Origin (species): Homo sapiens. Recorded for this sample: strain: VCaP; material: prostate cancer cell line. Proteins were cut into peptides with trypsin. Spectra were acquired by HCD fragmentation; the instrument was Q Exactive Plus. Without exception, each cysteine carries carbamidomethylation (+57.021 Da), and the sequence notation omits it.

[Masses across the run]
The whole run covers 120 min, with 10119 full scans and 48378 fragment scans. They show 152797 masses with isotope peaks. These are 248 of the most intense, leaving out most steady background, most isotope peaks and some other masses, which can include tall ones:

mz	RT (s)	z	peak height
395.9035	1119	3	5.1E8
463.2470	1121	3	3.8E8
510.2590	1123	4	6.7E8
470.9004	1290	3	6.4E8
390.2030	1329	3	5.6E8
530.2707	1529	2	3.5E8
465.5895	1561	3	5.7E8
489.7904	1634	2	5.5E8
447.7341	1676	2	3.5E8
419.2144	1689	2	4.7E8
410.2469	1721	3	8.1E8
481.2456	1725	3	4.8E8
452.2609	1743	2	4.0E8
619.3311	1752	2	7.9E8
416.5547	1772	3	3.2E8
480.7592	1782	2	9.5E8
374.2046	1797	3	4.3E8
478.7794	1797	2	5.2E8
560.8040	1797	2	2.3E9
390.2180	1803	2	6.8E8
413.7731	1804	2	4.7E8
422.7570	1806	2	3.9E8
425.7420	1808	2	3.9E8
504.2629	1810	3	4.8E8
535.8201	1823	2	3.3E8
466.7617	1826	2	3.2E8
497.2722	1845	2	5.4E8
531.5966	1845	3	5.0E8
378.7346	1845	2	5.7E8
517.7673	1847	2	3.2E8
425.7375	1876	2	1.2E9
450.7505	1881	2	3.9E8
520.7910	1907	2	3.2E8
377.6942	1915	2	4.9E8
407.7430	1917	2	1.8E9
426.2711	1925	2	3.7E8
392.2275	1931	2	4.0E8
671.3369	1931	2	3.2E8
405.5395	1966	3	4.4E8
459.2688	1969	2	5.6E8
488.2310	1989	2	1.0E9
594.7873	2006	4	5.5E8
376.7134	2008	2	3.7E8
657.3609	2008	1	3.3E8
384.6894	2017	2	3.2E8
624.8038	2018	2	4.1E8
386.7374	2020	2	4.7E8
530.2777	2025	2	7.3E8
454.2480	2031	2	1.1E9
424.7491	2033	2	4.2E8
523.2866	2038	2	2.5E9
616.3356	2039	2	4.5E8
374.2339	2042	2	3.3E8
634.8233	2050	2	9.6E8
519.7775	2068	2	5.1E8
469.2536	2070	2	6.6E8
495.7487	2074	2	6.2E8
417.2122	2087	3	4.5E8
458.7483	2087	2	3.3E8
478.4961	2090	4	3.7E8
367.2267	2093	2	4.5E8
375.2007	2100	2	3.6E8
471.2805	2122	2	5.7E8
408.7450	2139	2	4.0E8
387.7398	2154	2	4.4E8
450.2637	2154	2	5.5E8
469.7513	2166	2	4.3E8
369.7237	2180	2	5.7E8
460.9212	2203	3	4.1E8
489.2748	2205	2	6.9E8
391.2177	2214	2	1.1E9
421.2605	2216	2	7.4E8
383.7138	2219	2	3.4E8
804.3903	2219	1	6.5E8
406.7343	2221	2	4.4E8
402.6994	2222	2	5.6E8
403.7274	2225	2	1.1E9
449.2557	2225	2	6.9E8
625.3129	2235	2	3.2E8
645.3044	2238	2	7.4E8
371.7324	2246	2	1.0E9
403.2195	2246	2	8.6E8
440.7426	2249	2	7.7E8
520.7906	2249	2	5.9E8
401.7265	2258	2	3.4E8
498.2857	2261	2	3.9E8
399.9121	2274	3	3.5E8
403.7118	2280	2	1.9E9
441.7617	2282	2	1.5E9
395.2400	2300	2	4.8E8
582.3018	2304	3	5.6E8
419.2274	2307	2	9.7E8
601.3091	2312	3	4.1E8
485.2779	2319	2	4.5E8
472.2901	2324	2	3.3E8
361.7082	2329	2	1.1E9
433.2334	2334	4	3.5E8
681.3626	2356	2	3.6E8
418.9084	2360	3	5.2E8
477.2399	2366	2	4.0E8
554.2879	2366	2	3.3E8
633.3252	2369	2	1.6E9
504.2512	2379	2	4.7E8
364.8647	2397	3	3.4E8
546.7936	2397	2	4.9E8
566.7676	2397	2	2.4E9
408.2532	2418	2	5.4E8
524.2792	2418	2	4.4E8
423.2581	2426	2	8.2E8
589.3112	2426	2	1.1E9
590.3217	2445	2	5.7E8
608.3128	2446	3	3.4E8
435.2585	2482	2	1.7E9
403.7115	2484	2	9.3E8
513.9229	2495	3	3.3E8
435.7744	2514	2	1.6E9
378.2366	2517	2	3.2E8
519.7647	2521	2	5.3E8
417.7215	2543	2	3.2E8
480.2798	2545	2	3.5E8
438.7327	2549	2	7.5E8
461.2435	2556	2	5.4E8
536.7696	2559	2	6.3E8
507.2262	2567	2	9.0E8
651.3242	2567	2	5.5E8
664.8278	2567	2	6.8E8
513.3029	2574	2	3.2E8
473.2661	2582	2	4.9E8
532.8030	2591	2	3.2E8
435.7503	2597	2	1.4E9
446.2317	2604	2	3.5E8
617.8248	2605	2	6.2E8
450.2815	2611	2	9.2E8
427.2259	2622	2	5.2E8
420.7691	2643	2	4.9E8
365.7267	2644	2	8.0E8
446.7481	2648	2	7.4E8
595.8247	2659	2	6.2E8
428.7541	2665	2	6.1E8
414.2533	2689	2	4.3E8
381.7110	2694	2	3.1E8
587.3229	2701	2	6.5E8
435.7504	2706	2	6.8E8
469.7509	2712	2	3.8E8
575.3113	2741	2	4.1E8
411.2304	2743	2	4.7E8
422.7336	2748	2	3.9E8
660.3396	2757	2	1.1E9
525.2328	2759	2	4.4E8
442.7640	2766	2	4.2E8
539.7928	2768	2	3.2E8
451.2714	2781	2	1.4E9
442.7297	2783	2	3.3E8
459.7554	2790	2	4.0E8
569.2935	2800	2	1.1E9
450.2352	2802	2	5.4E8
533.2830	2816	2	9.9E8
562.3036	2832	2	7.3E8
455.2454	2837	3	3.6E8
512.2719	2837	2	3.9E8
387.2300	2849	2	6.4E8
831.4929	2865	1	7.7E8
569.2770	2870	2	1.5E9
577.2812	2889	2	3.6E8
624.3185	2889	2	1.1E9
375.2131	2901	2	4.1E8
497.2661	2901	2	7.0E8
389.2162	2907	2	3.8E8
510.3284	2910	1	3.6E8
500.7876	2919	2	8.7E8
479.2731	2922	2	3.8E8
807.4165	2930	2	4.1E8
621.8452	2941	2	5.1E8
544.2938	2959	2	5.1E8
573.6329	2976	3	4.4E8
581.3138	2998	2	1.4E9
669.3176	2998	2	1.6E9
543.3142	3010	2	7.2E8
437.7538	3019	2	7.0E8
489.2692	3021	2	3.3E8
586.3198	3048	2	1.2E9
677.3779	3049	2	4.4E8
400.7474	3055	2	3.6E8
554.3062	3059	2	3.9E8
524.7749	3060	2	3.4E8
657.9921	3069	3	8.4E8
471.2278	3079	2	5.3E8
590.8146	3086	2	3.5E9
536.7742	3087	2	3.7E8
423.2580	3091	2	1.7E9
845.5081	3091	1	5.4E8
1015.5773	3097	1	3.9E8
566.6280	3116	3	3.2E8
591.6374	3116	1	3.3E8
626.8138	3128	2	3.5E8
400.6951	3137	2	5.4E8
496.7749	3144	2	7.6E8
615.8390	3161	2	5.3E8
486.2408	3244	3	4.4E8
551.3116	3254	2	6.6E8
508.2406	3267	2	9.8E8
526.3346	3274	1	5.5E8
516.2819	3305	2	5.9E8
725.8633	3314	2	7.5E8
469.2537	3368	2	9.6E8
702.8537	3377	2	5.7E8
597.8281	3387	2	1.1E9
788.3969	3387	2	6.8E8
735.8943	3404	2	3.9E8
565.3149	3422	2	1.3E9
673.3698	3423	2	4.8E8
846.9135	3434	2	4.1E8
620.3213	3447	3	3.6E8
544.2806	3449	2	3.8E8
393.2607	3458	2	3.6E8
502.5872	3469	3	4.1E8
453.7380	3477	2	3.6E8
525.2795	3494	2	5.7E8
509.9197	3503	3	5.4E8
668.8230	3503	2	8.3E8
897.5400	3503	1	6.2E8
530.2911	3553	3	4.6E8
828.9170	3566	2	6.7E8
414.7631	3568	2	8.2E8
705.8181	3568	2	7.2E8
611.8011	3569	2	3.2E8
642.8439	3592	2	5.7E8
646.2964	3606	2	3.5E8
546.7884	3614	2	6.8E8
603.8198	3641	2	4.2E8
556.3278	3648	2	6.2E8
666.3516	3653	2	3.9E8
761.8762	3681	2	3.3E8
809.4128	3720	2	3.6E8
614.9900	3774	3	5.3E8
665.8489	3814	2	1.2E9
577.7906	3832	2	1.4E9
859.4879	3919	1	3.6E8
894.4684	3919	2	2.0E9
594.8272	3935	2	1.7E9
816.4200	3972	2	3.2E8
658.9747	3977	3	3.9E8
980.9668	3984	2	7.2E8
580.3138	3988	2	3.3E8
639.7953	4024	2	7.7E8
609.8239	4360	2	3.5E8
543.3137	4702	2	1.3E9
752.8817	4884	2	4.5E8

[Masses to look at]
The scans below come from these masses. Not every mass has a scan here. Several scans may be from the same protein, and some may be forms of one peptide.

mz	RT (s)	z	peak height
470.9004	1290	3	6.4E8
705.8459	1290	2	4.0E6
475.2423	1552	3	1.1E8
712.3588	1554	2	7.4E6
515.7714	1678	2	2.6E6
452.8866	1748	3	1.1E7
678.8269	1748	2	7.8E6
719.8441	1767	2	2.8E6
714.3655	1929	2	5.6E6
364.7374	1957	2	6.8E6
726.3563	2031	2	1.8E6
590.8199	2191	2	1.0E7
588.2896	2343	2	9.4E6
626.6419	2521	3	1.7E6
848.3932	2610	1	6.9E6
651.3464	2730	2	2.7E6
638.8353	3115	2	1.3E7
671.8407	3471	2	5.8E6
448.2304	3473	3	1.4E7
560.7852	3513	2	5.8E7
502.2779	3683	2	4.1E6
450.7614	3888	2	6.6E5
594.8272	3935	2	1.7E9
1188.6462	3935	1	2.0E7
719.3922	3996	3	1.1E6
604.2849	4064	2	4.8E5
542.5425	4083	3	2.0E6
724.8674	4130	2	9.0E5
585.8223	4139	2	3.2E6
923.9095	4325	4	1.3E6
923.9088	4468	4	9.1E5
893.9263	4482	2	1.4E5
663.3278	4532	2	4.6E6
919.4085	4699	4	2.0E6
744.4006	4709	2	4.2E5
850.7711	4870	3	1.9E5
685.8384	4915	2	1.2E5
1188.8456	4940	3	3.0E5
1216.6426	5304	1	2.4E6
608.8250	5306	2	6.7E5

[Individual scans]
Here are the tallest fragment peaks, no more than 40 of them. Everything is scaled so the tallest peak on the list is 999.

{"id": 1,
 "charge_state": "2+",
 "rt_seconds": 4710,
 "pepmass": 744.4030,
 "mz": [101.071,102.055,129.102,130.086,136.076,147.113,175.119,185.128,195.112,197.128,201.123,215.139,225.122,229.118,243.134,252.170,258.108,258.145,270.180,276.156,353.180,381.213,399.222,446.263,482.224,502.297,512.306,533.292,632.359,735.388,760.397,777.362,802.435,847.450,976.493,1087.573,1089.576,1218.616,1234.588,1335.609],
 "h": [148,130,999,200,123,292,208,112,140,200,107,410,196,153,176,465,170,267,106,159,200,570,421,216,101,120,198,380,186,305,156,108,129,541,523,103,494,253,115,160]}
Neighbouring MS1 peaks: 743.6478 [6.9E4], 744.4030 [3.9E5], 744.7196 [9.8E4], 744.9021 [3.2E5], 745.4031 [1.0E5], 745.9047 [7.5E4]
Interpreted peaks: 147.113: y1, 276.156: y2, 446.263: y4, 533.292: y5, 632.359: y6, 847.450: y8, 976.493: y9, 1089.576: y10, 1218.616: y11, 270.180: b2, 399.222: b3, 512.306: b4, 129.102: y1-H2O, 130.086: y1-NH3, 258.145: y2-H2O, 252.170: b2-H2O, 381.213: b3-H2O, 735.388: p-H2O(2+), 215.139: internal-EL-CO, 225.122: internal-EL-H2O, 243.134: internal-EL, 101.071: immonium Q, 102.055: immonium E
Best hit: (fo)-LKELESQVSGLEK
Conf.: strong, 90%
Could also be: none

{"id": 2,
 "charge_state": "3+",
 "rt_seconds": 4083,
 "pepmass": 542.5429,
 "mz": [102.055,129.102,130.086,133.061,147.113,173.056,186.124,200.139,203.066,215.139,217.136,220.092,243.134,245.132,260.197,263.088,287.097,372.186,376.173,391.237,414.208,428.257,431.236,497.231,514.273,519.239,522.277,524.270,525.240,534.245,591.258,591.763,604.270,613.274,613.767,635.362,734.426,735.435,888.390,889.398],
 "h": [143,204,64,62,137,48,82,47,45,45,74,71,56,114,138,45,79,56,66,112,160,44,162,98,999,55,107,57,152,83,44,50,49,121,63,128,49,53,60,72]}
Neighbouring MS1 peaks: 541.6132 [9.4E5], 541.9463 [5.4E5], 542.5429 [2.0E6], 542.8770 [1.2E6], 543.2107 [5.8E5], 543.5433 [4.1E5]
Interpreted peaks: -
Best hit: not identified
Seems to contain ions of: GKIEEDSEVLMMIK, charge 3, m/z 541.28; its peaks: 147.113: y1, 186.124: b2, 260.197: y2, 391.237: y3, 522.277: y4, 635.362: y5, 734.426: y6, 888.390: b8

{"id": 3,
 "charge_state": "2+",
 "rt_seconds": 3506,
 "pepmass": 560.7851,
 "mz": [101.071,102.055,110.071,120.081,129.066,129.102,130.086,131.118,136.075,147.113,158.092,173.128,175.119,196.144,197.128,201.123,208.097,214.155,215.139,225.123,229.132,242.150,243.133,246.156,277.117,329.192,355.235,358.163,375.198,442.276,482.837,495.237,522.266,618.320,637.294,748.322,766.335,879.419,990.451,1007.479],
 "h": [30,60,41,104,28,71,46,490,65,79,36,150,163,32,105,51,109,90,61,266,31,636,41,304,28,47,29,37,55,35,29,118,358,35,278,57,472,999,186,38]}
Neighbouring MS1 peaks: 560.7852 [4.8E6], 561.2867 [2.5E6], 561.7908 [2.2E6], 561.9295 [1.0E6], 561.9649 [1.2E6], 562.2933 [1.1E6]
Interpreted peaks: 175.119: y1, 246.156: y2, 375.198: y3, 522.266: y4, 637.294: y5, 766.335: y6, 879.419: y7, 1007.479: y8, 242.150: b2, 355.235: b3, 158.092: y1-NH3, 229.132: y2-NH3, 748.322: y6-H2O, 990.451: y8-NH3, 495.237: y8-H2O(2+), 225.123: b2-NH3, 214.155: a2, 215.139: internal-IE-CO, 243.133: internal-IE, 277.117: internal-FE, 358.163: internal-IED, 101.071: immonium Q, 102.055: immonium E, 120.081: immonium F
Best hit: LQIEDFEAR
Conf.: very strong, 99%
Could also be: none

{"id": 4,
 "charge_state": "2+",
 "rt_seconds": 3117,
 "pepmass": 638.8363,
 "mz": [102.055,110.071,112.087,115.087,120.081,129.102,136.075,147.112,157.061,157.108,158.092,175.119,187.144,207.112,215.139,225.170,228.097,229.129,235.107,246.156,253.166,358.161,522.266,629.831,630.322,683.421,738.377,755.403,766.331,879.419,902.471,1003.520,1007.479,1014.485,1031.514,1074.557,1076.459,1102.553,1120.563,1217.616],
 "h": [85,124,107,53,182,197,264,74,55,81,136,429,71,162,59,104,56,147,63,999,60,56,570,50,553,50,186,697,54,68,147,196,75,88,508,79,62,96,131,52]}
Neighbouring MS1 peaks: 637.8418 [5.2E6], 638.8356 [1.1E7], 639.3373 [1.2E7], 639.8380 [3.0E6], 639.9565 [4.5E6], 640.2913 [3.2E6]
Relative to scan 3, the neutral mass is about 156.10 Da heavier. Recurring here: scan 3's y1, y2, y4, y6, y7 and y8.
Interpreted peaks: 175.119: y1, 246.156: y2, 522.266: y4, 766.331: y6, 879.419: y7, 1007.479: y8, 1120.563: y9, 755.403: b6, 902.471: b7, 1031.514: b8, 1102.553: b9, 157.108: y1-H2O, 158.092: y1-NH3, 229.129: y2-NH3, 253.166: b2-NH3, 738.377: b6-NH3, 1014.485: b8-NH3, 1003.520: a8, 1074.557: a9, 629.831: p-H2O(2+), 630.322: p-NH3(2+), 358.161: internal-IED, 102.055: immonium E, 112.087: immonium R-NH3, 120.081: immonium F
Best hit: RLQIEDFEAR
Conf.: very strong, 99%
Could also be: none

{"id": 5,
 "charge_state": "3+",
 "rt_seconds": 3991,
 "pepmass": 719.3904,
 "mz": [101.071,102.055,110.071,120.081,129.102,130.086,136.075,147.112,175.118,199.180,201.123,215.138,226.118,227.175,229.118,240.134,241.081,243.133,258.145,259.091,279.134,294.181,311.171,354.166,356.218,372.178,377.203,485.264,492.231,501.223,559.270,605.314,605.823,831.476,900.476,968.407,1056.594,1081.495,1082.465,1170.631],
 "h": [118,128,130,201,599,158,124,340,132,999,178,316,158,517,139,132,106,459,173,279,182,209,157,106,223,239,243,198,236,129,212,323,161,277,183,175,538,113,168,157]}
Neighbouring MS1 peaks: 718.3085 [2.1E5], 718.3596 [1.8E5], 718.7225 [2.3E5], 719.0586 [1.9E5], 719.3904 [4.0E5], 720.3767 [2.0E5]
Interpreted peaks: -
Best hit: no peptide assigned

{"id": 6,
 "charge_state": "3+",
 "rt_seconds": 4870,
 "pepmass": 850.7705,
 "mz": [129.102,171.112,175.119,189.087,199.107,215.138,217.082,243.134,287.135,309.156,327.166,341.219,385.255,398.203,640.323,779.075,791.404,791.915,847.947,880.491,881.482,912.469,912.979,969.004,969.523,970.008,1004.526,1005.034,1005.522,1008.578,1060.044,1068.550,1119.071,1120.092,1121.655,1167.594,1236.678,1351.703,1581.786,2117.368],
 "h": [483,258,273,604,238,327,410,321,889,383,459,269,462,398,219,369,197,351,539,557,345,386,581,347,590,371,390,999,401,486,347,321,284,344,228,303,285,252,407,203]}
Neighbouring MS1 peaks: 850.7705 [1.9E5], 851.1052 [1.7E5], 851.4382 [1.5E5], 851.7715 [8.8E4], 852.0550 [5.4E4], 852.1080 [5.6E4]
Interpreted peaks: 175.119: y1, 385.255: y3, 880.491: y8, 1008.578: y9, 1121.655: y10, 1236.678: y11, 1351.703: y12, 1581.786: y14, 791.404: y14(2+), 847.947: y15(2+), 912.469: y16(2+), 969.004: y17(2+), 1004.526: y18(2+), 1068.550: y19(2+), 1119.071: y20(2+), 1167.594: y21(2+), 217.082: b2, 1060.044: y19-NH3(2+), 189.087: a2, 171.112: internal-GI, 199.107: internal-PT, 215.138: internal-LT, 243.134: internal-LE, 309.156: internal-PTQ-H2O, 327.166: internal-PTQ, 398.203: internal-PTQA, 640.323: internal-PTQALE, 912.979: y16(2+) M+1
Best hit: SEPTQALELTEDDIKED(-h2o)GIVPLR
Conf.: moderate, 65%
Could also be: SEPTQALELTEDDIKE(-h2o)DGIVPLR - very weak, 25%
Too few site-determining ions to place the modification firmly.

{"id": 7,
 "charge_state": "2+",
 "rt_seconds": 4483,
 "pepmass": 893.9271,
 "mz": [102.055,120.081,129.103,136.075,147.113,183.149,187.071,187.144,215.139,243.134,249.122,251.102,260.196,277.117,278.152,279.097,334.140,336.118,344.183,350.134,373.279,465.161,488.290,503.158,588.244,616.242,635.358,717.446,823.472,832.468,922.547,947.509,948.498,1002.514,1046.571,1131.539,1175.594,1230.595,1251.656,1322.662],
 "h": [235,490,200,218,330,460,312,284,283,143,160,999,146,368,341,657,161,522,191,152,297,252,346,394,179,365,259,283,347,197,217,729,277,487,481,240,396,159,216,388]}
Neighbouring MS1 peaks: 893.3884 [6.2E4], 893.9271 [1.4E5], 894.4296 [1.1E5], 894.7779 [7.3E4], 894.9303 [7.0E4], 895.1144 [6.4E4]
Interpreted peaks: 147.113: y1, 260.196: y2, 373.279: y3, 717.446: y7, 832.468: y8, 947.509: y9, 1046.571: y10, 279.097: b2, 336.118: b3, 465.161: b4, 129.103: y1-H2O, 251.102: a2, 187.071: internal-GE, 249.122: internal-EF-CO, 277.117: internal-EF, 334.140: internal-GEF, 350.134: internal-YGE, 102.055: immonium E, 120.081: immonium F, 136.075: immonium Y
Best hit: DYGEFEVDDGTSVLLK
Conf.: very strong, 99%
Could also be: none

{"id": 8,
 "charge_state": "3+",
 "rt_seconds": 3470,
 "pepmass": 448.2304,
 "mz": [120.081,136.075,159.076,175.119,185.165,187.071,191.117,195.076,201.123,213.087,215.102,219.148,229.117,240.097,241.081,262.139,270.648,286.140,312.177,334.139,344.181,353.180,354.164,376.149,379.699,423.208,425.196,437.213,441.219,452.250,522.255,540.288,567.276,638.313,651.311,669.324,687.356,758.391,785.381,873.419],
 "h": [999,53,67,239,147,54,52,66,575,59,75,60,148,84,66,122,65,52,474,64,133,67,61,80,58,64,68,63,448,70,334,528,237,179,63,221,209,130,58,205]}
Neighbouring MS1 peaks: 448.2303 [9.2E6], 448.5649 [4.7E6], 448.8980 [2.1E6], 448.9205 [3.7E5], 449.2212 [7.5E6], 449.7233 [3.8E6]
Interpreted peaks: 175.119: y1, 312.177: y2, 441.219: y3, 540.288: y4, 270.648: y4(2+), 687.356: y5, 344.181: y5(2+), 758.391: y6, 379.699: y6(2+), 873.419: y7, 437.213: y7(2+), 423.208: y3-H2O, 240.097: b2-H2O, 241.081: b2-NH3, 353.180: b3-H2O, 354.164: b3-NH3, 452.250: b4-H2O, 567.276: b5-H2O, 638.313: b6-H2O, 785.381: b7-H2O, 159.076: internal-DA-CO, 187.071: internal-DA, 201.123: internal-VE-CO, 215.102: internal-VD, 229.117: internal-VE, 286.140: internal-VDA, 334.139: internal-DAF, 120.081: immonium F
Best hit: QELVDAFVEHR
Conf.: very strong, 99%
Could also be: none

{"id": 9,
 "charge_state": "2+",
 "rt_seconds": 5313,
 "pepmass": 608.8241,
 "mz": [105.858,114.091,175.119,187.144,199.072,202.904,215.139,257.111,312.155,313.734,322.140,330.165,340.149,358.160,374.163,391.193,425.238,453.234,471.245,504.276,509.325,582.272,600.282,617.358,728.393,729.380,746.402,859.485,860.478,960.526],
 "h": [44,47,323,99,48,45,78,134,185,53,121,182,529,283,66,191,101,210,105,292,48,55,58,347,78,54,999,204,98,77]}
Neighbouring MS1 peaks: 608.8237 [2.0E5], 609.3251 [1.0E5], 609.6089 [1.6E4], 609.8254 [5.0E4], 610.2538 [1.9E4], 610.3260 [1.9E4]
Interpreted peaks: 175.119: y1, 391.193: y3, 504.276: y4, 617.358: y5, 746.402: y6, 859.485: y7, 960.526: y8, 257.111: b2, 358.160: b3, 471.245: b4, 600.282: b5, 374.163: y3-NH3, 728.393: y6-H2O, 729.380: y6-NH3, 340.149: b3-H2O, 453.234: b4-H2O, 582.272: b5-H2O, 114.091: a1, 330.165: a3, 187.144: internal-TI-CO, 215.139: internal-TI
Best hit: (fo)-IDTIEIITDR
Conf.: strong, 90%
Could also be: none

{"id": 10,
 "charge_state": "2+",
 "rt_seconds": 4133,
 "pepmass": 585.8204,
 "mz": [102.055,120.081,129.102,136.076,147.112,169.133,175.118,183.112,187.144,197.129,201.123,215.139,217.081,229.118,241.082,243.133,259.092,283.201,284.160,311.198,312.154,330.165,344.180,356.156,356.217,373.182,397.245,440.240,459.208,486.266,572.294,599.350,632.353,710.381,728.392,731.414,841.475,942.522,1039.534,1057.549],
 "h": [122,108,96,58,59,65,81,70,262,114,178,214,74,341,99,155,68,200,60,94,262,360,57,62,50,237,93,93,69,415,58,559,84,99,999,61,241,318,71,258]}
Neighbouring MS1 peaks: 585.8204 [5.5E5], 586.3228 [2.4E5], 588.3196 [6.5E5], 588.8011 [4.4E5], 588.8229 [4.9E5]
Interpreted peaks: 175.118: y1, 373.182: y3, 486.266: y4, 599.350: y5, 728.392: y6, 841.475: y7, 942.522: y8, 1057.549: y9, 229.118: b2, 330.165: b3, 572.294: b5, 356.156: y3-NH3, 710.381: y6-H2O, 1039.534: y9-H2O, 312.154: b3-H2O, 201.123: a2, 187.144: internal-TI-CO, 197.129: internal-TI-H2O, 215.139: internal-TI, 217.081: internal-DT, 243.133: internal-IE, 344.180: internal-TIE, 356.217: internal-IEI, 459.208: internal-DTIE, 102.055: immonium E
Best hit: IDTIEIITD(-h2o)R
Conf.: moderate, 65%
Could also be: IDTIEIIT(-h2o)DR - very weak, 25%
Too few site-determining ions to place the modification firmly.

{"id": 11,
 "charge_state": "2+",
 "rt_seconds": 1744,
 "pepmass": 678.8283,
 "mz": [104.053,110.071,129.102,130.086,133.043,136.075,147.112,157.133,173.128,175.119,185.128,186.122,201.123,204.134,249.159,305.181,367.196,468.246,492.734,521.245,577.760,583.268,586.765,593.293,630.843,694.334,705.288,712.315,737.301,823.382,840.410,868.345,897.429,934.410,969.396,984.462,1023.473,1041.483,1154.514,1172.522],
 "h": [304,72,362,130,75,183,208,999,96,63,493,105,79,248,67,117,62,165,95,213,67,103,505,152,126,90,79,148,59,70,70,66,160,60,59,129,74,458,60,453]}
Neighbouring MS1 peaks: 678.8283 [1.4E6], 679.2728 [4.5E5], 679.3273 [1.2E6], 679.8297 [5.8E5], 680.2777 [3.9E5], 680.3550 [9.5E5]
Interpreted peaks: 147.112: y1, 204.134: y2, 305.181: y3, 468.246: y4, 583.268: y5, 712.315: y6, 840.410: y7, 897.429: y8, 984.462: y9, 492.734: y9(2+), 1041.483: y10, 521.245: y10(2+), 1172.522: y11, 586.765: y11(2+), 185.128: b2, 129.102: y1-H2O, 130.086: y1-NH3, 186.122: y2-H2O, 823.382: y7-NH3, 1023.473: y10-H2O, 1154.514: y11-H2O, 577.760: y11-H2O(2+), 157.133: a2, 104.053: immonium M, 136.075: immonium Y
Best hit: AIMGSGKEDYTGK
Conf.: very strong, 99%
Could also be: none

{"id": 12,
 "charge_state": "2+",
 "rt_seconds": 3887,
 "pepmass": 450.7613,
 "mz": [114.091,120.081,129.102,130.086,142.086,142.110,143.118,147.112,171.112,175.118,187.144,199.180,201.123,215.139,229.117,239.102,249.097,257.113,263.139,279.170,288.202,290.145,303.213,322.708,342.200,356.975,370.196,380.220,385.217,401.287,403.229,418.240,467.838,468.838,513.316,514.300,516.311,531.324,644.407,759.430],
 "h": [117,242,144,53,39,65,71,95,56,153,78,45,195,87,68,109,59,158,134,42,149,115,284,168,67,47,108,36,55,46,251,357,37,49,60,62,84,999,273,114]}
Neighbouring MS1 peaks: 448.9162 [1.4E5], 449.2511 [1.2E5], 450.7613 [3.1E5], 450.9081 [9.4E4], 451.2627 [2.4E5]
Interpreted peaks: 147.112: y1, 303.213: y2, 418.240: y3, 531.324: y4, 644.407: y5, 322.708: y5(2+), 759.430: y6, 380.220: y6(2+), 142.086: b1, 257.113: b2, 370.196: b3, 129.102: y1-H2O, 130.086: y1-NH3, 513.316: y4-H2O, 514.300: y4-NH3, 239.102: b2-H2O, 114.091: a1, 229.117: a2, 342.200: a3, 385.217: internal-LDR
Best hit: (fo)-IDLLDRK
Conf.: strong, 85%
Could also be: another sequence or form - very weak, 15%

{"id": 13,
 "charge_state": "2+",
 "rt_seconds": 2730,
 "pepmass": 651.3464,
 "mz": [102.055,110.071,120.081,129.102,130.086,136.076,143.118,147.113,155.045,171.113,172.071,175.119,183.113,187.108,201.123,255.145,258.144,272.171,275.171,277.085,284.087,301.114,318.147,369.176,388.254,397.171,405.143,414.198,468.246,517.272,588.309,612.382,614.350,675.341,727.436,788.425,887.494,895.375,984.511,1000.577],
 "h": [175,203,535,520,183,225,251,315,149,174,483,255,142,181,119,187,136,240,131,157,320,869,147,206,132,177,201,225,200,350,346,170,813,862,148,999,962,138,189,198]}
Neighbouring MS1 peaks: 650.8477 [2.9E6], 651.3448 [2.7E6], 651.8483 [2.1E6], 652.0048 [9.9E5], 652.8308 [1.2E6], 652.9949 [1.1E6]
Interpreted peaks: 147.113: y1, 275.171: y2, 388.254: y3, 614.350: y5, 727.436: y6, 171.113: b2, 318.147: b3, 129.102: y1-H2O, 130.086: y1-NH3, 258.144: y2-NH3, 143.118: a2, 102.055: immonium E
Best hit: AVM(ox)EQIPEIQK
Conf.: strong, 90%
Could also be: none

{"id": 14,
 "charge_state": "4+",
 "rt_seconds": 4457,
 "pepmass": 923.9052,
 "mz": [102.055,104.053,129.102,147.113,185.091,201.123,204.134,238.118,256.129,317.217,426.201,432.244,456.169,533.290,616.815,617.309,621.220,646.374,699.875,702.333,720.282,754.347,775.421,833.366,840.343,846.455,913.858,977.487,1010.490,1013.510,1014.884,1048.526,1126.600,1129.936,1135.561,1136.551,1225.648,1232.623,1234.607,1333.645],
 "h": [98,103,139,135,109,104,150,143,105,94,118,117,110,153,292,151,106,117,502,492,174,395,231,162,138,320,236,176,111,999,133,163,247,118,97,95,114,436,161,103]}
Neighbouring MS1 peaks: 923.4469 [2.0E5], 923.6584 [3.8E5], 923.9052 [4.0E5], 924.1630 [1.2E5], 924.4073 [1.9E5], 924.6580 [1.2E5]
Interpreted peaks: 147.113: y1, 204.134: y2, 317.217: y3, 432.244: y4, 533.290: y5, 646.374: y6, 775.421: y7, 846.455: y8, 977.487: y9, 1048.526: y10, 1135.561: y11, 1232.623: y12, 616.815: y12(2+), 1333.645: y13, 754.347: b8, 426.201: b9(2+), 840.343: b17(2+), 913.858: b18(2+), 1014.884: b20(2+), 1129.936: b22(2+), 129.102: y1-H2O, 185.091: internal-PS, 201.123: internal-VT, 238.118: internal-SAP-H2O, 256.129: internal-SAP, 456.169: internal-PADGD, 102.055: immonium E, 104.053: immonium M
Best hit: KGADHSSAPPADGDDEEM(ox)MATEVTPSAMAELTDLGK via the M+2 peak
Conf.: strong, 95%
Could also be: none

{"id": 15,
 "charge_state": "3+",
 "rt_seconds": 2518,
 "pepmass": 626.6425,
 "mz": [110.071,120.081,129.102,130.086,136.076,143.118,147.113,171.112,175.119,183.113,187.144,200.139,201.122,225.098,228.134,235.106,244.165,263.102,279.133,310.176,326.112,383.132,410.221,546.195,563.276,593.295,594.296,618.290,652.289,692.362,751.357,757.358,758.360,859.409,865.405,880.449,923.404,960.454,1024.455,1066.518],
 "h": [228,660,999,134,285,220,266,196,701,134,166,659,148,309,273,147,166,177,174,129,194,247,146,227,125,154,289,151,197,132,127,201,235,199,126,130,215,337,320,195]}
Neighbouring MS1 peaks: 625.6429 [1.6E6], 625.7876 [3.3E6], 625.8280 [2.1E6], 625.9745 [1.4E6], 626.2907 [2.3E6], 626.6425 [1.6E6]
Interpreted peaks: 147.113: y1, 310.176: y2, 692.362: y6, 1066.518: y10, 618.290: b5, 129.102: y1-H2O, 130.086: y1-NH3, 136.076: immonium Y
Best hit: VKQDM(ox)PPPGGYGPIDYK
Conf.: strong, 90%
Could also be: none

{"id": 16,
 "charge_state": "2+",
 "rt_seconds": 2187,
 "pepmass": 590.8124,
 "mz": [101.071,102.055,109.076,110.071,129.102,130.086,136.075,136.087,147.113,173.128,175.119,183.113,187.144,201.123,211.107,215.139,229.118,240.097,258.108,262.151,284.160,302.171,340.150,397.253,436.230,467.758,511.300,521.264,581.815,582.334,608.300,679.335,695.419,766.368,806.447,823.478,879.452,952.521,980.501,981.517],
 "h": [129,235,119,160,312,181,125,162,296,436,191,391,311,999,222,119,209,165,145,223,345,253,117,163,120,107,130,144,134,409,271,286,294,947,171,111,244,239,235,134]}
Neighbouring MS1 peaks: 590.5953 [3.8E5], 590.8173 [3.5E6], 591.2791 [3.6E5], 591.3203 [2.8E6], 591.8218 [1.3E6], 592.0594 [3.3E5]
Interpreted peaks: 175.119: y1, 521.264: y5, 608.300: y6, 679.335: y7, 766.368: y8, 879.452: y9, 980.501: y10, 201.123: b2, 302.171: b3, 183.113: b2-H2O, 284.160: b3-H2O, 173.128: a2, 187.144: internal-LT-CO, 215.139: internal-LT
Best hit: SLTISASGSTTR
Conf.: very strong, 99%
Could also be: none

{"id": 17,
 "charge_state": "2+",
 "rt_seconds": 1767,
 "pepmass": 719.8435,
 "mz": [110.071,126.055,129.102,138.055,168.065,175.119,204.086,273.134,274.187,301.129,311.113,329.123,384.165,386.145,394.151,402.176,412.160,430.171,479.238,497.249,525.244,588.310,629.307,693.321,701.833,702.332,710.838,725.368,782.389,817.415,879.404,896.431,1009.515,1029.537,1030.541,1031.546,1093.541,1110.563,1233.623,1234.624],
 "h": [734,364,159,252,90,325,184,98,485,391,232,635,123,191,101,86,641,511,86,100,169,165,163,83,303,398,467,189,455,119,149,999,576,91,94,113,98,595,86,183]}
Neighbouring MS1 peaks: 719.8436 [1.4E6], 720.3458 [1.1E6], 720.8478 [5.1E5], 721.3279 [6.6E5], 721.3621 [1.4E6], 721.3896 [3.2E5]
Interpreted peaks: 175.119: y1, 274.187: y2, 588.310: y5, 725.368: y6, 782.389: y7, 896.431: y8, 1009.515: y9, 1110.563: y10, 329.123: b2, 430.171: b3, 879.404: y8-NH3, 1093.541: y10-NH3, 311.113: b2-H2O, 412.160: b3-H2O, 525.244: b4-H2O, 301.129: a2, 402.176: a3, 710.838: p-H2O(2+), 110.071: immonium H
Best hit: (fo)-YHTINGHNAEVR
Conf.: strong, 90%
Could also be: none

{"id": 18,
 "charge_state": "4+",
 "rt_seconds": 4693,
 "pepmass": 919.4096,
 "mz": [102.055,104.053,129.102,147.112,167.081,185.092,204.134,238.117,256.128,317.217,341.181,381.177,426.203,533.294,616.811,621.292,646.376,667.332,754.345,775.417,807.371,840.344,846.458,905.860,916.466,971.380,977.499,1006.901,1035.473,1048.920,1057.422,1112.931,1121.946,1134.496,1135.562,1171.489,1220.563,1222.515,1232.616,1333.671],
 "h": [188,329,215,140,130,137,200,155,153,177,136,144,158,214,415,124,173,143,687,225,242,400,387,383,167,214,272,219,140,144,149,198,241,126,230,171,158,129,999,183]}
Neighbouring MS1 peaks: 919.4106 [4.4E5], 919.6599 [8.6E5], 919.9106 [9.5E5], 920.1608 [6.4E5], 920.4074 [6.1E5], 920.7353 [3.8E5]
Interpreted peaks: 147.112: y1, 204.134: y2, 317.217: y3, 533.294: y5, 646.376: y6, 775.417: y7, 846.458: y8, 977.499: y9, 1135.562: y11, 1232.616: y12, 616.811: y12(2+), 1333.671: y13, 667.332: y13(2+), 754.345: b8, 426.203: b9(2+), 840.344: b17(2+), 905.860: b18(2+), 971.380: b19(2+), 1006.901: b20(2+), 1057.422: b21(2+), 1121.946: b22(2+), 129.102: y1-H2O, 1112.931: b22-H2O(2+), 167.081: internal-PS-H2O, 185.092: internal-PS, 238.117: internal-SAP-H2O, 256.128: internal-SAP, 381.177: internal-PPAD, 102.055: immonium E, 104.053: immonium M
Best hit: KGADHSSAPPADGDDEEMMATEVTPSAMAELTDLGK
Conf.: very strong, 99%
Could also be: none
Apparently also in the isolation window: LKEEEDEYETSGEGQDIWDMLDK, charge 3, m/z 920.40; its peaks: 621.292: y5, 807.371: y6, 1035.473: y8, 1220.563: y10

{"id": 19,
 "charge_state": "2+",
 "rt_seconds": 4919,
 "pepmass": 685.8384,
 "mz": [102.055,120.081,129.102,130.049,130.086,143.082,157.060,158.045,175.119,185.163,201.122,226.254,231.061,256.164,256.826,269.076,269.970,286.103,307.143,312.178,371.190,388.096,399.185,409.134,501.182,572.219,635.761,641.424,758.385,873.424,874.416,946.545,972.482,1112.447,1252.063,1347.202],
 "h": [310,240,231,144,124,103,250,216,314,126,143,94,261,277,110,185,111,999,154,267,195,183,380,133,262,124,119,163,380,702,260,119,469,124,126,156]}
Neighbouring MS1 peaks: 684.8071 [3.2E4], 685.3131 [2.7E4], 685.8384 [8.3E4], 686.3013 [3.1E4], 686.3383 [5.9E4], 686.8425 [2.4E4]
Against scan 8, this peptide measures about 27.99 Da heavier. Shared peaks include that scan's y1, y2, y6 and y7.
Interpreted peaks: 175.119: y1, 312.178: y2, 758.385: y6, 873.424: y7, 972.482: y8, 157.060: b1, 286.103: b2, 399.185: b3, 269.076: b2-NH3, 371.190: a3, 102.055: immonium E, 120.081: immonium F
Best hit: (fo)-QELVDAFVEHR
Conf.: strong, 85%
Could also be: another sequence or form - very weak, 15%

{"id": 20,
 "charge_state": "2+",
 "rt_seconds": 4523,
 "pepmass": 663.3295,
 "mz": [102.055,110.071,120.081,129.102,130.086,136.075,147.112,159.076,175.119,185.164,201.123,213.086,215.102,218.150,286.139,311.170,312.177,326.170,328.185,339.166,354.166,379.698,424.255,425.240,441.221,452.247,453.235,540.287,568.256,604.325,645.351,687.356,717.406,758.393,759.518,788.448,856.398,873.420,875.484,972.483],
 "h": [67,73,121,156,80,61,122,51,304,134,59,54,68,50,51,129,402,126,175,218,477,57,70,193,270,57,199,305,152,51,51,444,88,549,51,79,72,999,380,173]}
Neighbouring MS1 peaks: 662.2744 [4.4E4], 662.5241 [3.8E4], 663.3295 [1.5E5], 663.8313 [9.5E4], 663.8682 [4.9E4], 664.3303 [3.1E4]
Compared with scan 8, this peptide measures about 17.02 Da lighter. Shared peaks include scan 8's y1, y2, y3, y4, y5, y6, y6(2+) and y7.
Interpreted peaks: 175.119: y1, 312.177: y2, 441.221: y3, 540.287: y4, 687.356: y5, 758.393: y6, 379.698: y6(2+), 873.420: y7, 972.483: y8, 354.166: b3, 453.235: b4, 568.256: b5, 856.398: y7-NH3, 213.086: a2, 326.170: a3, 425.240: a4, 215.102: internal-VD, 286.139: internal-VDA, 328.185: internal-LVD, 102.055: immonium E, 110.071: immonium H, 120.081: immonium F
Best hit: (pyro)-QELVDAFVEHR
Conf.: very strong, 99%
Could also be: none

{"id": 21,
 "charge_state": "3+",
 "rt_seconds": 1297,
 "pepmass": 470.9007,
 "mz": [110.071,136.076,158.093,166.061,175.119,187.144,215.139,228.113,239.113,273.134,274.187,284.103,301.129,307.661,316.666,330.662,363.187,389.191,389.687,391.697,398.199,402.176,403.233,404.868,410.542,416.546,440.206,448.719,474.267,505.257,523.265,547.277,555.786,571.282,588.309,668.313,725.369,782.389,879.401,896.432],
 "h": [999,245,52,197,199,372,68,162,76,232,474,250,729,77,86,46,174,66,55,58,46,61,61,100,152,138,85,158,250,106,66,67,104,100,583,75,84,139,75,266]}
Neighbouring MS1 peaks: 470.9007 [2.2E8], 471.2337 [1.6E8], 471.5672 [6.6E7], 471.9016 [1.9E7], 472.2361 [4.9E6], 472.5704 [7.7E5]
Relative to scan 17, this peptide measures about 27.99 Da lighter. Recurring here: that scan's y1, y2, y5, y6, y7 and y8. Moved by the same mass: scan 17's b2 to 301.129, b3 to 402.176.
Interpreted peaks: 175.119: y1, 274.187: y2, 403.233: y3, 474.267: y4, 588.309: y5, 725.369: y6, 363.187: y6(2+), 782.389: y7, 391.697: y7(2+), 896.432: y8, 448.719: y8(2+), 505.257: y9(2+), 555.786: y10(2+), 416.546: y11(3+), 301.129: b2, 402.176: b3, 158.093: y1-NH3, 571.282: y5-NH3, 879.401: y8-NH3, 440.206: y8-NH3(2+), 547.277: y10-NH3(2+), 668.313: b6-H2O, 273.134: a2, 187.144: internal-TI-CO, 215.139: internal-TI, 239.113: internal-HT, 110.071: immonium H, 136.076: immonium Y
Best hit: YHTINGHNAEVR
Conf.: very strong, 99%
Could also be: none

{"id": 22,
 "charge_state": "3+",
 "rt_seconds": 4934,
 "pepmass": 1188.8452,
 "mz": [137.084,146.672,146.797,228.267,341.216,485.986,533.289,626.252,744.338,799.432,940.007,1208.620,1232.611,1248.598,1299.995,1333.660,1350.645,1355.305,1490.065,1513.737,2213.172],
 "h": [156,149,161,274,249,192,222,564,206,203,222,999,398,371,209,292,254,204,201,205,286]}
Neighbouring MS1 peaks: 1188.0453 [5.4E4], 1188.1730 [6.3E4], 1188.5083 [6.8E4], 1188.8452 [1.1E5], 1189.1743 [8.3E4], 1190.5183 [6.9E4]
Interpreted peaks: 533.289: y5, 1232.611: y12, 1333.660: y13, 626.252: b7
Best hit: GADHSSAPPADGDDEEM(ox)MATEVTPSAMAELTDLGK via the M+2 peak
Conf.: very weak, 30%
Could also be: GADHSSAPPADGDDEEMM(ox)ATEVTPSAMAELTDLGK via the M+2 peak - very weak, 30%; another sequence or form - weak, 40%
Too few site-determining ions to place the modification firmly.

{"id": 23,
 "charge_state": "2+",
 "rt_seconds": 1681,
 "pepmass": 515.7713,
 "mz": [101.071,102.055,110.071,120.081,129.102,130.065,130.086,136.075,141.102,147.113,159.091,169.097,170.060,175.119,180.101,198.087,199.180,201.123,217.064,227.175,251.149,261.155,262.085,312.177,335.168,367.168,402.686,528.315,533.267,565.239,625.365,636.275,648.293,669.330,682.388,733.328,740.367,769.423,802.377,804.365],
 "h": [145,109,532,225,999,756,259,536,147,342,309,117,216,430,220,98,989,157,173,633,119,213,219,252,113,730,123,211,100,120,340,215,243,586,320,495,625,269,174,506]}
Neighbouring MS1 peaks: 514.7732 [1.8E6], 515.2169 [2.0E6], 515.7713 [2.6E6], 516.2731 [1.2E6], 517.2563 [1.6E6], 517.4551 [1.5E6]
Interpreted peaks: 175.119: y1, 565.239: y4, 636.275: y5, 733.328: y6, 367.168: y6(2+), 804.365: y7, 402.686: y7(2+), 227.175: b2, 669.330: y6-CH4SO, 335.168: y6-CH4SO(2+), 740.367: y7-CH4SO, 199.180: a2, 102.055: immonium E
Best hit: IIAPANM(ox)ER
Conf.: strong, 90%
Could also be: IIASHTM(ox)NK - very weak, 10%
More than one peptide fits the precursor and some of the fragments.
Apparently also in the isolation window: M(ox)NSGPPGLGGK, charge 2, m/z 515.75; its peaks: 147.113: y1, 261.155: y3, 262.085: b2, 528.315: y6, 625.365: y7, 682.388: y8, 769.423: y9

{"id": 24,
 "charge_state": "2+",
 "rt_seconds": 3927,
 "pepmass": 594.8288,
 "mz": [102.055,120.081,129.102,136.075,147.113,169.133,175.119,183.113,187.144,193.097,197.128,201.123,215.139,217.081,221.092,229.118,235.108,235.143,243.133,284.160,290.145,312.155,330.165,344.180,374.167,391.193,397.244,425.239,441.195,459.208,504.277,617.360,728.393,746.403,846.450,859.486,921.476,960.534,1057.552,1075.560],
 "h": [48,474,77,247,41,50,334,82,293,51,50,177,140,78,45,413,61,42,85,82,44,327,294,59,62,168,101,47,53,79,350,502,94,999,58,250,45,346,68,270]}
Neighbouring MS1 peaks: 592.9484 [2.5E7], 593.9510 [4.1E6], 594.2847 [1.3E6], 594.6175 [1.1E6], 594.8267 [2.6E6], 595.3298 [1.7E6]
Relative to scan 9, this peptide measures about 27.99 Da lighter. Recurring here: scan 9's y1, y3, y4, y5, y6, y7 and y8. Moved by the same mass: scan 9's b2 to 229.118, b3 to 330.165.
Interpreted peaks: 175.119: y1, 290.145: y2, 391.193: y3, 504.277: y4, 617.360: y5, 746.403: y6, 859.486: y7, 960.534: y8, 1075.560: y9, 229.118: b2, 330.165: b3, 374.167: y3-NH3, 728.393: y6-H2O, 1057.552: y9-H2O, 312.155: b3-H2O, 425.239: b4-H2O, 201.123: a2, 187.144: internal-TI-CO, 197.128: internal-TI-H2O, 215.139: internal-TI, 217.081: internal-DT, 243.133: internal-IE, 344.180: internal-TIE, 459.208: internal-DTIE, 102.055: immonium E
Best hit: IDTIEIITDR
Conf.: very strong, 99%
Could also be: none

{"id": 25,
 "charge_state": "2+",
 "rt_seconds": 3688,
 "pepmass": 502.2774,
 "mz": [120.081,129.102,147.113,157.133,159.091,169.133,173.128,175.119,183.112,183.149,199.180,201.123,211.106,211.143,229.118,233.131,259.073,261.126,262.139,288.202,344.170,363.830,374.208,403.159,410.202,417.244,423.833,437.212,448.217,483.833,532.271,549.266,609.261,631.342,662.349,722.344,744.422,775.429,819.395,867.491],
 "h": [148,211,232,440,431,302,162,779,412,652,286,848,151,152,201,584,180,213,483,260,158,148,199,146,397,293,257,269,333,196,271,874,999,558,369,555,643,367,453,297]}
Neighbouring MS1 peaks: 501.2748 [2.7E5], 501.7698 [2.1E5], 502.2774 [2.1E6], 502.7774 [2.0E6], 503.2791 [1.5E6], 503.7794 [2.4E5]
Interpreted peaks: 147.113: y1, 262.139: y2, 448.217: y3, 549.266: y4, 662.349: y5, 775.429: y6, 229.118: b2, 129.102: y1-H2O, 211.106: b2-H2O, 201.123: a2, 403.159: internal-TWD, 159.091: immonium W
Best hit: EVLITWDK
Conf.: very strong, 99%
Could also be: none
Apparently also in the isolation window: M(ox)LLVDELR, charge 2, m/z 502.78; its peaks: 175.119: y1, 261.126: b2, 288.202: y2, 374.208: b3, 417.244: y3, 532.271: y4, 631.342: y5, 744.422: y6

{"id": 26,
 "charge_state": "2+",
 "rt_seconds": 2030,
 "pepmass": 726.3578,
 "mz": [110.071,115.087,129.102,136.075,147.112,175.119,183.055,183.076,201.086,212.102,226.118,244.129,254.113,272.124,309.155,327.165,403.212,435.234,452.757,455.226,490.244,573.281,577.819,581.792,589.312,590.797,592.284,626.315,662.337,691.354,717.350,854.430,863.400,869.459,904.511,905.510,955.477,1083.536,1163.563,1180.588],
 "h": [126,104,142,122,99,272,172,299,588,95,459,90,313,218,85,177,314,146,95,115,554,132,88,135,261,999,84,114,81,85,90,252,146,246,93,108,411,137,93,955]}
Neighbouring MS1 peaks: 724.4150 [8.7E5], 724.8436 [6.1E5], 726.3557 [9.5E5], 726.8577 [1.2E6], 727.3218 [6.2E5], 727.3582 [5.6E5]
Interpreted peaks: 175.119: y1, 403.212: y3, 490.244: y4, 589.312: y5, 854.430: y7, 955.477: y8, 1083.536: y9, 1180.588: y10, 590.797: y10(2+), 626.315: y11(2+), 201.086: b2, 272.124: b3, 863.400: b8, 1163.563: y10-NH3, 581.792: y10-H2O(2+), 183.076: b2-H2O, 254.113: b3-H2O, 244.129: a3, 717.350: p-H2O(2+), 226.118: internal-PQ, 309.155: internal-PQT-H2O, 327.165: internal-PQT, 455.226: internal-PQTQ, 592.284: internal-PQTQH, 691.354: internal-PQTQHV, 110.071: immonium H
Best hit: (fo)-ATAPQTQHVSPMR
Conf.: strong, 85%
Could also be: another sequence or form - very weak, 15%

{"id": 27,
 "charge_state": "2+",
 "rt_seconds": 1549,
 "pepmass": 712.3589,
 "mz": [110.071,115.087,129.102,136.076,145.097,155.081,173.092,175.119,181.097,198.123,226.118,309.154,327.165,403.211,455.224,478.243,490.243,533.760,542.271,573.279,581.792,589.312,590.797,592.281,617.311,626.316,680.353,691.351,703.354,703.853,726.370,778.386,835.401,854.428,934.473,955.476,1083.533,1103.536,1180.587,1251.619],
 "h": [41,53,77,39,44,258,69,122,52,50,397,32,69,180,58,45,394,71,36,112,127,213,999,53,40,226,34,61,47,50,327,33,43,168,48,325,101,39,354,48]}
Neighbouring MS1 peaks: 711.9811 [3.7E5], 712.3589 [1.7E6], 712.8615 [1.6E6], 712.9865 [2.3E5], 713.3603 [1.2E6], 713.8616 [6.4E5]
Against scan 26, the neutral mass is about 28.00 Da lighter. The peaks in common include that scan's y4, y5, y7, y8, y9, y10, y10(2+) and y11(2+). Shifted by that mass: that scan's b2 to 173.092, b8 to 835.401.
Interpreted peaks: 175.119: y1, 403.211: y3, 490.243: y4, 589.312: y5, 726.370: y6, 854.428: y7, 955.476: y8, 478.243: y8(2+), 1083.533: y9, 542.271: y9(2+), 1180.587: y10, 590.797: y10(2+), 1251.619: y11, 626.316: y11(2+), 173.092: b2, 835.401: b8, 934.473: b9, 533.760: y9-NH3(2+), 581.792: y10-H2O(2+), 617.311: y11-H2O(2+), 155.081: b2-H2O, 226.118: b3-H2O, 145.097: a2, 703.354: p-H2O(2+), 309.154: internal-PQT-H2O, 327.165: internal-PQT, 455.224: internal-PQTQ, 592.281: internal-PQTQH, 691.351: internal-PQTQHV, 110.071: immonium H, 703.853: p-H2O(2+) M+1
Best hit: ATAPQTQHVSPMR
Conf.: very strong, 99%
Could also be: none

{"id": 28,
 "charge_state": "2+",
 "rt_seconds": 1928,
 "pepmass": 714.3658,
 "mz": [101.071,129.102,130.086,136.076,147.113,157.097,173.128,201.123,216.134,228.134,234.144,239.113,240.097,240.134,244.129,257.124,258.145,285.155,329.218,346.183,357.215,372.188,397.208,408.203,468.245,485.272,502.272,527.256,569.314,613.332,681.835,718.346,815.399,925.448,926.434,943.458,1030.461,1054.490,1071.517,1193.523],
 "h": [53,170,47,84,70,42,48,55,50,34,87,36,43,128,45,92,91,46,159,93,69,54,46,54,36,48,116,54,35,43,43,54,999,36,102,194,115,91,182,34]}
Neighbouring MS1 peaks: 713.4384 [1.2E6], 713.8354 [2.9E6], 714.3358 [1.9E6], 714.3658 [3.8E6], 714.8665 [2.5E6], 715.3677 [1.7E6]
Interpreted peaks: 346.183: y4, 502.272: y6, 718.346: y8, 815.399: y9, 408.203: y9(2+), 943.458: y10, 1071.517: y11, 201.123: b2, 258.145: b3, 357.215: b4, 485.272: b5, 613.332: b6, 925.448: y10-H2O, 926.434: y10-NH3, 1054.490: y11-NH3, 527.256: y11-H2O(2+), 240.134: b3-H2O, 468.245: b5-NH3, 173.128: a2, 329.218: a4, 129.102: internal-GV-CO, 157.097: internal-GV, 228.134: internal-VQ, 244.129: internal-SGV, 257.124: internal-QQ, 285.155: internal-GVQ, 372.188: internal-SGVQ, 101.071: immonium Q
Best hit: LSGVQQPSEGVGGGR
Conf.: very strong, 99%
Could also be: none

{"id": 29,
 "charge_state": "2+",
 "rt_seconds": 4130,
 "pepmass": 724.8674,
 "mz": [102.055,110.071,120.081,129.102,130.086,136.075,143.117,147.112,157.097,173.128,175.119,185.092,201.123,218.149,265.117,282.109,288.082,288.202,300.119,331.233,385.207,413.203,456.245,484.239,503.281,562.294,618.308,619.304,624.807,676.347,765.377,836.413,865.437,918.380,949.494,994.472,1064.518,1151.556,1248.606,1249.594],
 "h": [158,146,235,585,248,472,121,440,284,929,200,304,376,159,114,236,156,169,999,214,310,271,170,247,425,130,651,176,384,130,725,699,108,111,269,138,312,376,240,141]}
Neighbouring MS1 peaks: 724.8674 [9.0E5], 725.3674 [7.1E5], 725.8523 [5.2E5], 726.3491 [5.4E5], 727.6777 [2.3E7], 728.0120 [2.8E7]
Interpreted peaks: 147.112: y1, 218.149: y2, 331.233: y3, 503.281: y5, 618.308: y6, 765.377: y7, 836.413: y8, 949.494: y9, 1064.518: y10, 1151.556: y11, 1248.606: y12, 624.807: y12(2+), 201.123: b2, 385.207: b4, 129.102: y1-H2O, 130.086: y1-NH3, 173.128: a2, 157.097: internal-PS-CO, 185.092: internal-PS, 282.109: internal-PSD-H2O, 288.082: internal-N(deam)GD, 300.119: internal-PSD, 413.203: internal-LPSD, 484.239: internal-PSDLA, 120.081: immonium F
Best hit: SLPSDLAFN(deam)GDLAK
Conf.: very strong, 99%
Could also be: none

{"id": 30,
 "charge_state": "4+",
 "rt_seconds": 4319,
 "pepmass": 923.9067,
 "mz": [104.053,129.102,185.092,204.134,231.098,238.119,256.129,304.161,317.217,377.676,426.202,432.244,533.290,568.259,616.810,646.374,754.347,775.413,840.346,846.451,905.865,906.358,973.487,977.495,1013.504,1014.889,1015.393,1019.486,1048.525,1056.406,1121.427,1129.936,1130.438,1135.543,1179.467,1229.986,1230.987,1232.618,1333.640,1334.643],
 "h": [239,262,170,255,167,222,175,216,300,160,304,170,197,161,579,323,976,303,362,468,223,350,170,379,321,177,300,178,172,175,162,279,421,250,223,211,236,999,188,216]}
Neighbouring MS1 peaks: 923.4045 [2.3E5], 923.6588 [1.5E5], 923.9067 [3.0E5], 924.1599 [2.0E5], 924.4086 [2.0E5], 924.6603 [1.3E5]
Interpreted peaks: 204.134: y2, 317.217: y3, 432.244: y4, 533.290: y5, 646.374: y6, 775.413: y7, 846.451: y8, 977.495: y9, 1048.525: y10, 1135.543: y11, 1232.618: y12, 616.810: y12(2+), 1333.640: y13, 754.347: b8, 377.676: b8(2+), 426.202: b9(2+), 1019.486: b11, 840.346: b17(2+), 905.865: b18(2+), 1014.889: b20(2+), 1129.936: b22(2+), 1179.467: b23(2+), 1229.986: b24(2+), 129.102: y1-H2O, 1056.406: b21-H2O(2+), 1121.427: b22-NH3(2+), 185.092: internal-PS, 231.098: internal-TE, 238.119: internal-SAP-H2O, 256.129: internal-SAP, 104.053: immonium M, 906.358: b18(2+) M+1, 1015.393: b20(2+) M+1, 1130.438: b22(2+) M+1, 1334.643: y13 M+1
Best hit: KGADHSSAPPADGDDEEMM(ox)ATEVTPSAMAELTDLGK via the M+2 peak
Conf.: strong, 85%
Could also be: KGADHSSAPPADGDDEEM(ox)MATEVTPSAMAELTDLGK via the M+2 peak - very weak, 15%
Too few site-determining ions to place the modification firmly.

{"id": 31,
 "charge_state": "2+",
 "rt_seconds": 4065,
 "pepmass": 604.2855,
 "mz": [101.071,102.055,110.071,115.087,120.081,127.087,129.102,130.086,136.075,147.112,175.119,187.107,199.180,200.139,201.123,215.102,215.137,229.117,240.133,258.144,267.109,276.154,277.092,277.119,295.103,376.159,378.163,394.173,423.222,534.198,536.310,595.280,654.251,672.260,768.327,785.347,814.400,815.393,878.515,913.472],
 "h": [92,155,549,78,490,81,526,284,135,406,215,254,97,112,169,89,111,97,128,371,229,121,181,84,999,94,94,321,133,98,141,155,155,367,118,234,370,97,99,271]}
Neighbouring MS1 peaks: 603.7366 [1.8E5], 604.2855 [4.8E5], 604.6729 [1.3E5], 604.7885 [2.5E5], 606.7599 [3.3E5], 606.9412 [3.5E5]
Interpreted peaks: 147.112: y1, 276.154: y2, 423.222: y3, 536.310: y4, 814.400: y6, 913.472: y7, 295.103: b2, 394.173: b3, 672.260: b5, 785.347: b6, 129.102: y1-H2O, 130.086: y1-NH3, 258.144: y2-H2O, 277.092: b2-H2O, 376.159: b3-H2O, 654.251: b5-H2O, 267.109: a2, 595.280: p-H2O(2+), 201.123: internal-DL-CO, 229.117: internal-DL, 277.119: internal-FE, 378.163: internal-VYD, 102.055: immonium E, 110.071: immonium H, 120.081: immonium F, 136.075: immonium Y
Best hit: (fo)-EHVYDLFEK
Conf.: strong, 85%
Could also be: another sequence or form - very weak, 15%

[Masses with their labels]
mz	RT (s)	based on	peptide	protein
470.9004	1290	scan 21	YHTINGHNAEVR	HNRNPA2B1
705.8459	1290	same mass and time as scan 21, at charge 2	YHTINGHNAEVR	HNRNPA2B1
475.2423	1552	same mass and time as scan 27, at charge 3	ATAPQTQHVSPMR	EEF1D
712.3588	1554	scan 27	ATAPQTQHVSPMR	EEF1D
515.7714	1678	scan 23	IIAPANM(ox)ER	-
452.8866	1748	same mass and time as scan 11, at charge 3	AIMGSGKEDYTGK	SMS
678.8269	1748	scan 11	AIMGSGKEDYTGK	SMS
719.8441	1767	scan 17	(fo)-YHTINGHNAEVR	HNRNPA2B1
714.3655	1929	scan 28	LSGVQQPSEGVGGGR	COG4
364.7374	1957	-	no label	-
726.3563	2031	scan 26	(fo)-ATAPQTQHVSPMR	EEF1D
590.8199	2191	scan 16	SLTISASGSTTR	DMXL1
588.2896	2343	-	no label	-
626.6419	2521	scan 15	VKQDM(ox)PPPGGYGPIDYK	NDUFA13
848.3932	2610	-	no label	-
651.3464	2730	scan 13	AVM(ox)EQIPEIQK	XPO5
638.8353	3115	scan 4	RLQIEDFEAR	NDUFA13
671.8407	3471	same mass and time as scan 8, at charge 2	QELVDAFVEHR	CLUH
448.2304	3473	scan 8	QELVDAFVEHR	CLUH
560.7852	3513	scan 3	LQIEDFEAR	NDUFA13
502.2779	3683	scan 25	EVLITWDK	TBC1D4
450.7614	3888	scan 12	(fo)-IDLLDRK	YARS1
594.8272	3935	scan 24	IDTIEIITDR	HNRNPA2B1
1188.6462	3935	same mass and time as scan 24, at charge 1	IDTIEIITDR	HNRNPA2B1
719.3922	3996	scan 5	no label	-
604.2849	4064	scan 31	(fo)-EHVYDLFEK	SART3
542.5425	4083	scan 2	no label	-
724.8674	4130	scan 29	SLPSDLAFN(deam)GDLAK	TNKS1BP1
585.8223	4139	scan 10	IDTIEIITD(-h2o)R (site uncertain)	HNRNPA2B1
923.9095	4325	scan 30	KGADHSSAPPADGDDEEMM(ox)ATEVTPSAMAELTDLGK via the M+2 peak (site uncertain)	XPO5
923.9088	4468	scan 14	KGADHSSAPPADGDDEEM(ox)MATEVTPSAMAELTDLGK via the M+2 peak	XPO5
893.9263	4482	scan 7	DYGEFEVDDGTSVLLK	GINS1
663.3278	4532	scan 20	(pyro)-QELVDAFVEHR	CLUH
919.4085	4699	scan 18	KGADHSSAPPADGDDEEMMATEVTPSAMAELTDLGK	XPO5
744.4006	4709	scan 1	(fo)-LKELESQVSGLEK	RRBP1
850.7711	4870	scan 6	SEPTQALELTEDDIKED(-h2o)GIVPLR (site uncertain)	TXNL1
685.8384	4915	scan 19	(fo)-QELVDAFVEHR	CLUH
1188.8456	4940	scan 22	GADHSSAPPADGDDEEM(ox)MATEVTPSAMAELTDLGK via the M+2 peak (only a guess)	XPO5, if the peptide is right
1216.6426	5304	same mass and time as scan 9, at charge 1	(fo)-IDTIEIITDR	HNRNPA2B1
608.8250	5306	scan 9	(fo)-IDTIEIITDR	HNRNPA2B1

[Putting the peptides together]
- Scans 3, 4 and 15: 3 peptides of NADH dehydrogenase [ubiquinone] 1 alpha subcomplex subunit 13 (NDUFA13, Q9P0J0). These scans cover residues 6-22 and 59-68 of its 144 residues.
- Scans 9, 10, 17, 21 and 24: 2 peptides of Heterogeneous nuclear ribonucleoproteins A2/B1 (HNRNPA2B1, P22626). These scans cover residues 138-147 and 174-185 of its 353 residues.
- Scans 13, 14, 18 and 30: 2 peptides of Exportin-5 (XPO5, Q9HAV4). These scans cover residues 981-1016 and 1113-1123 of its 1204 residues. Scan 22 may belong here too.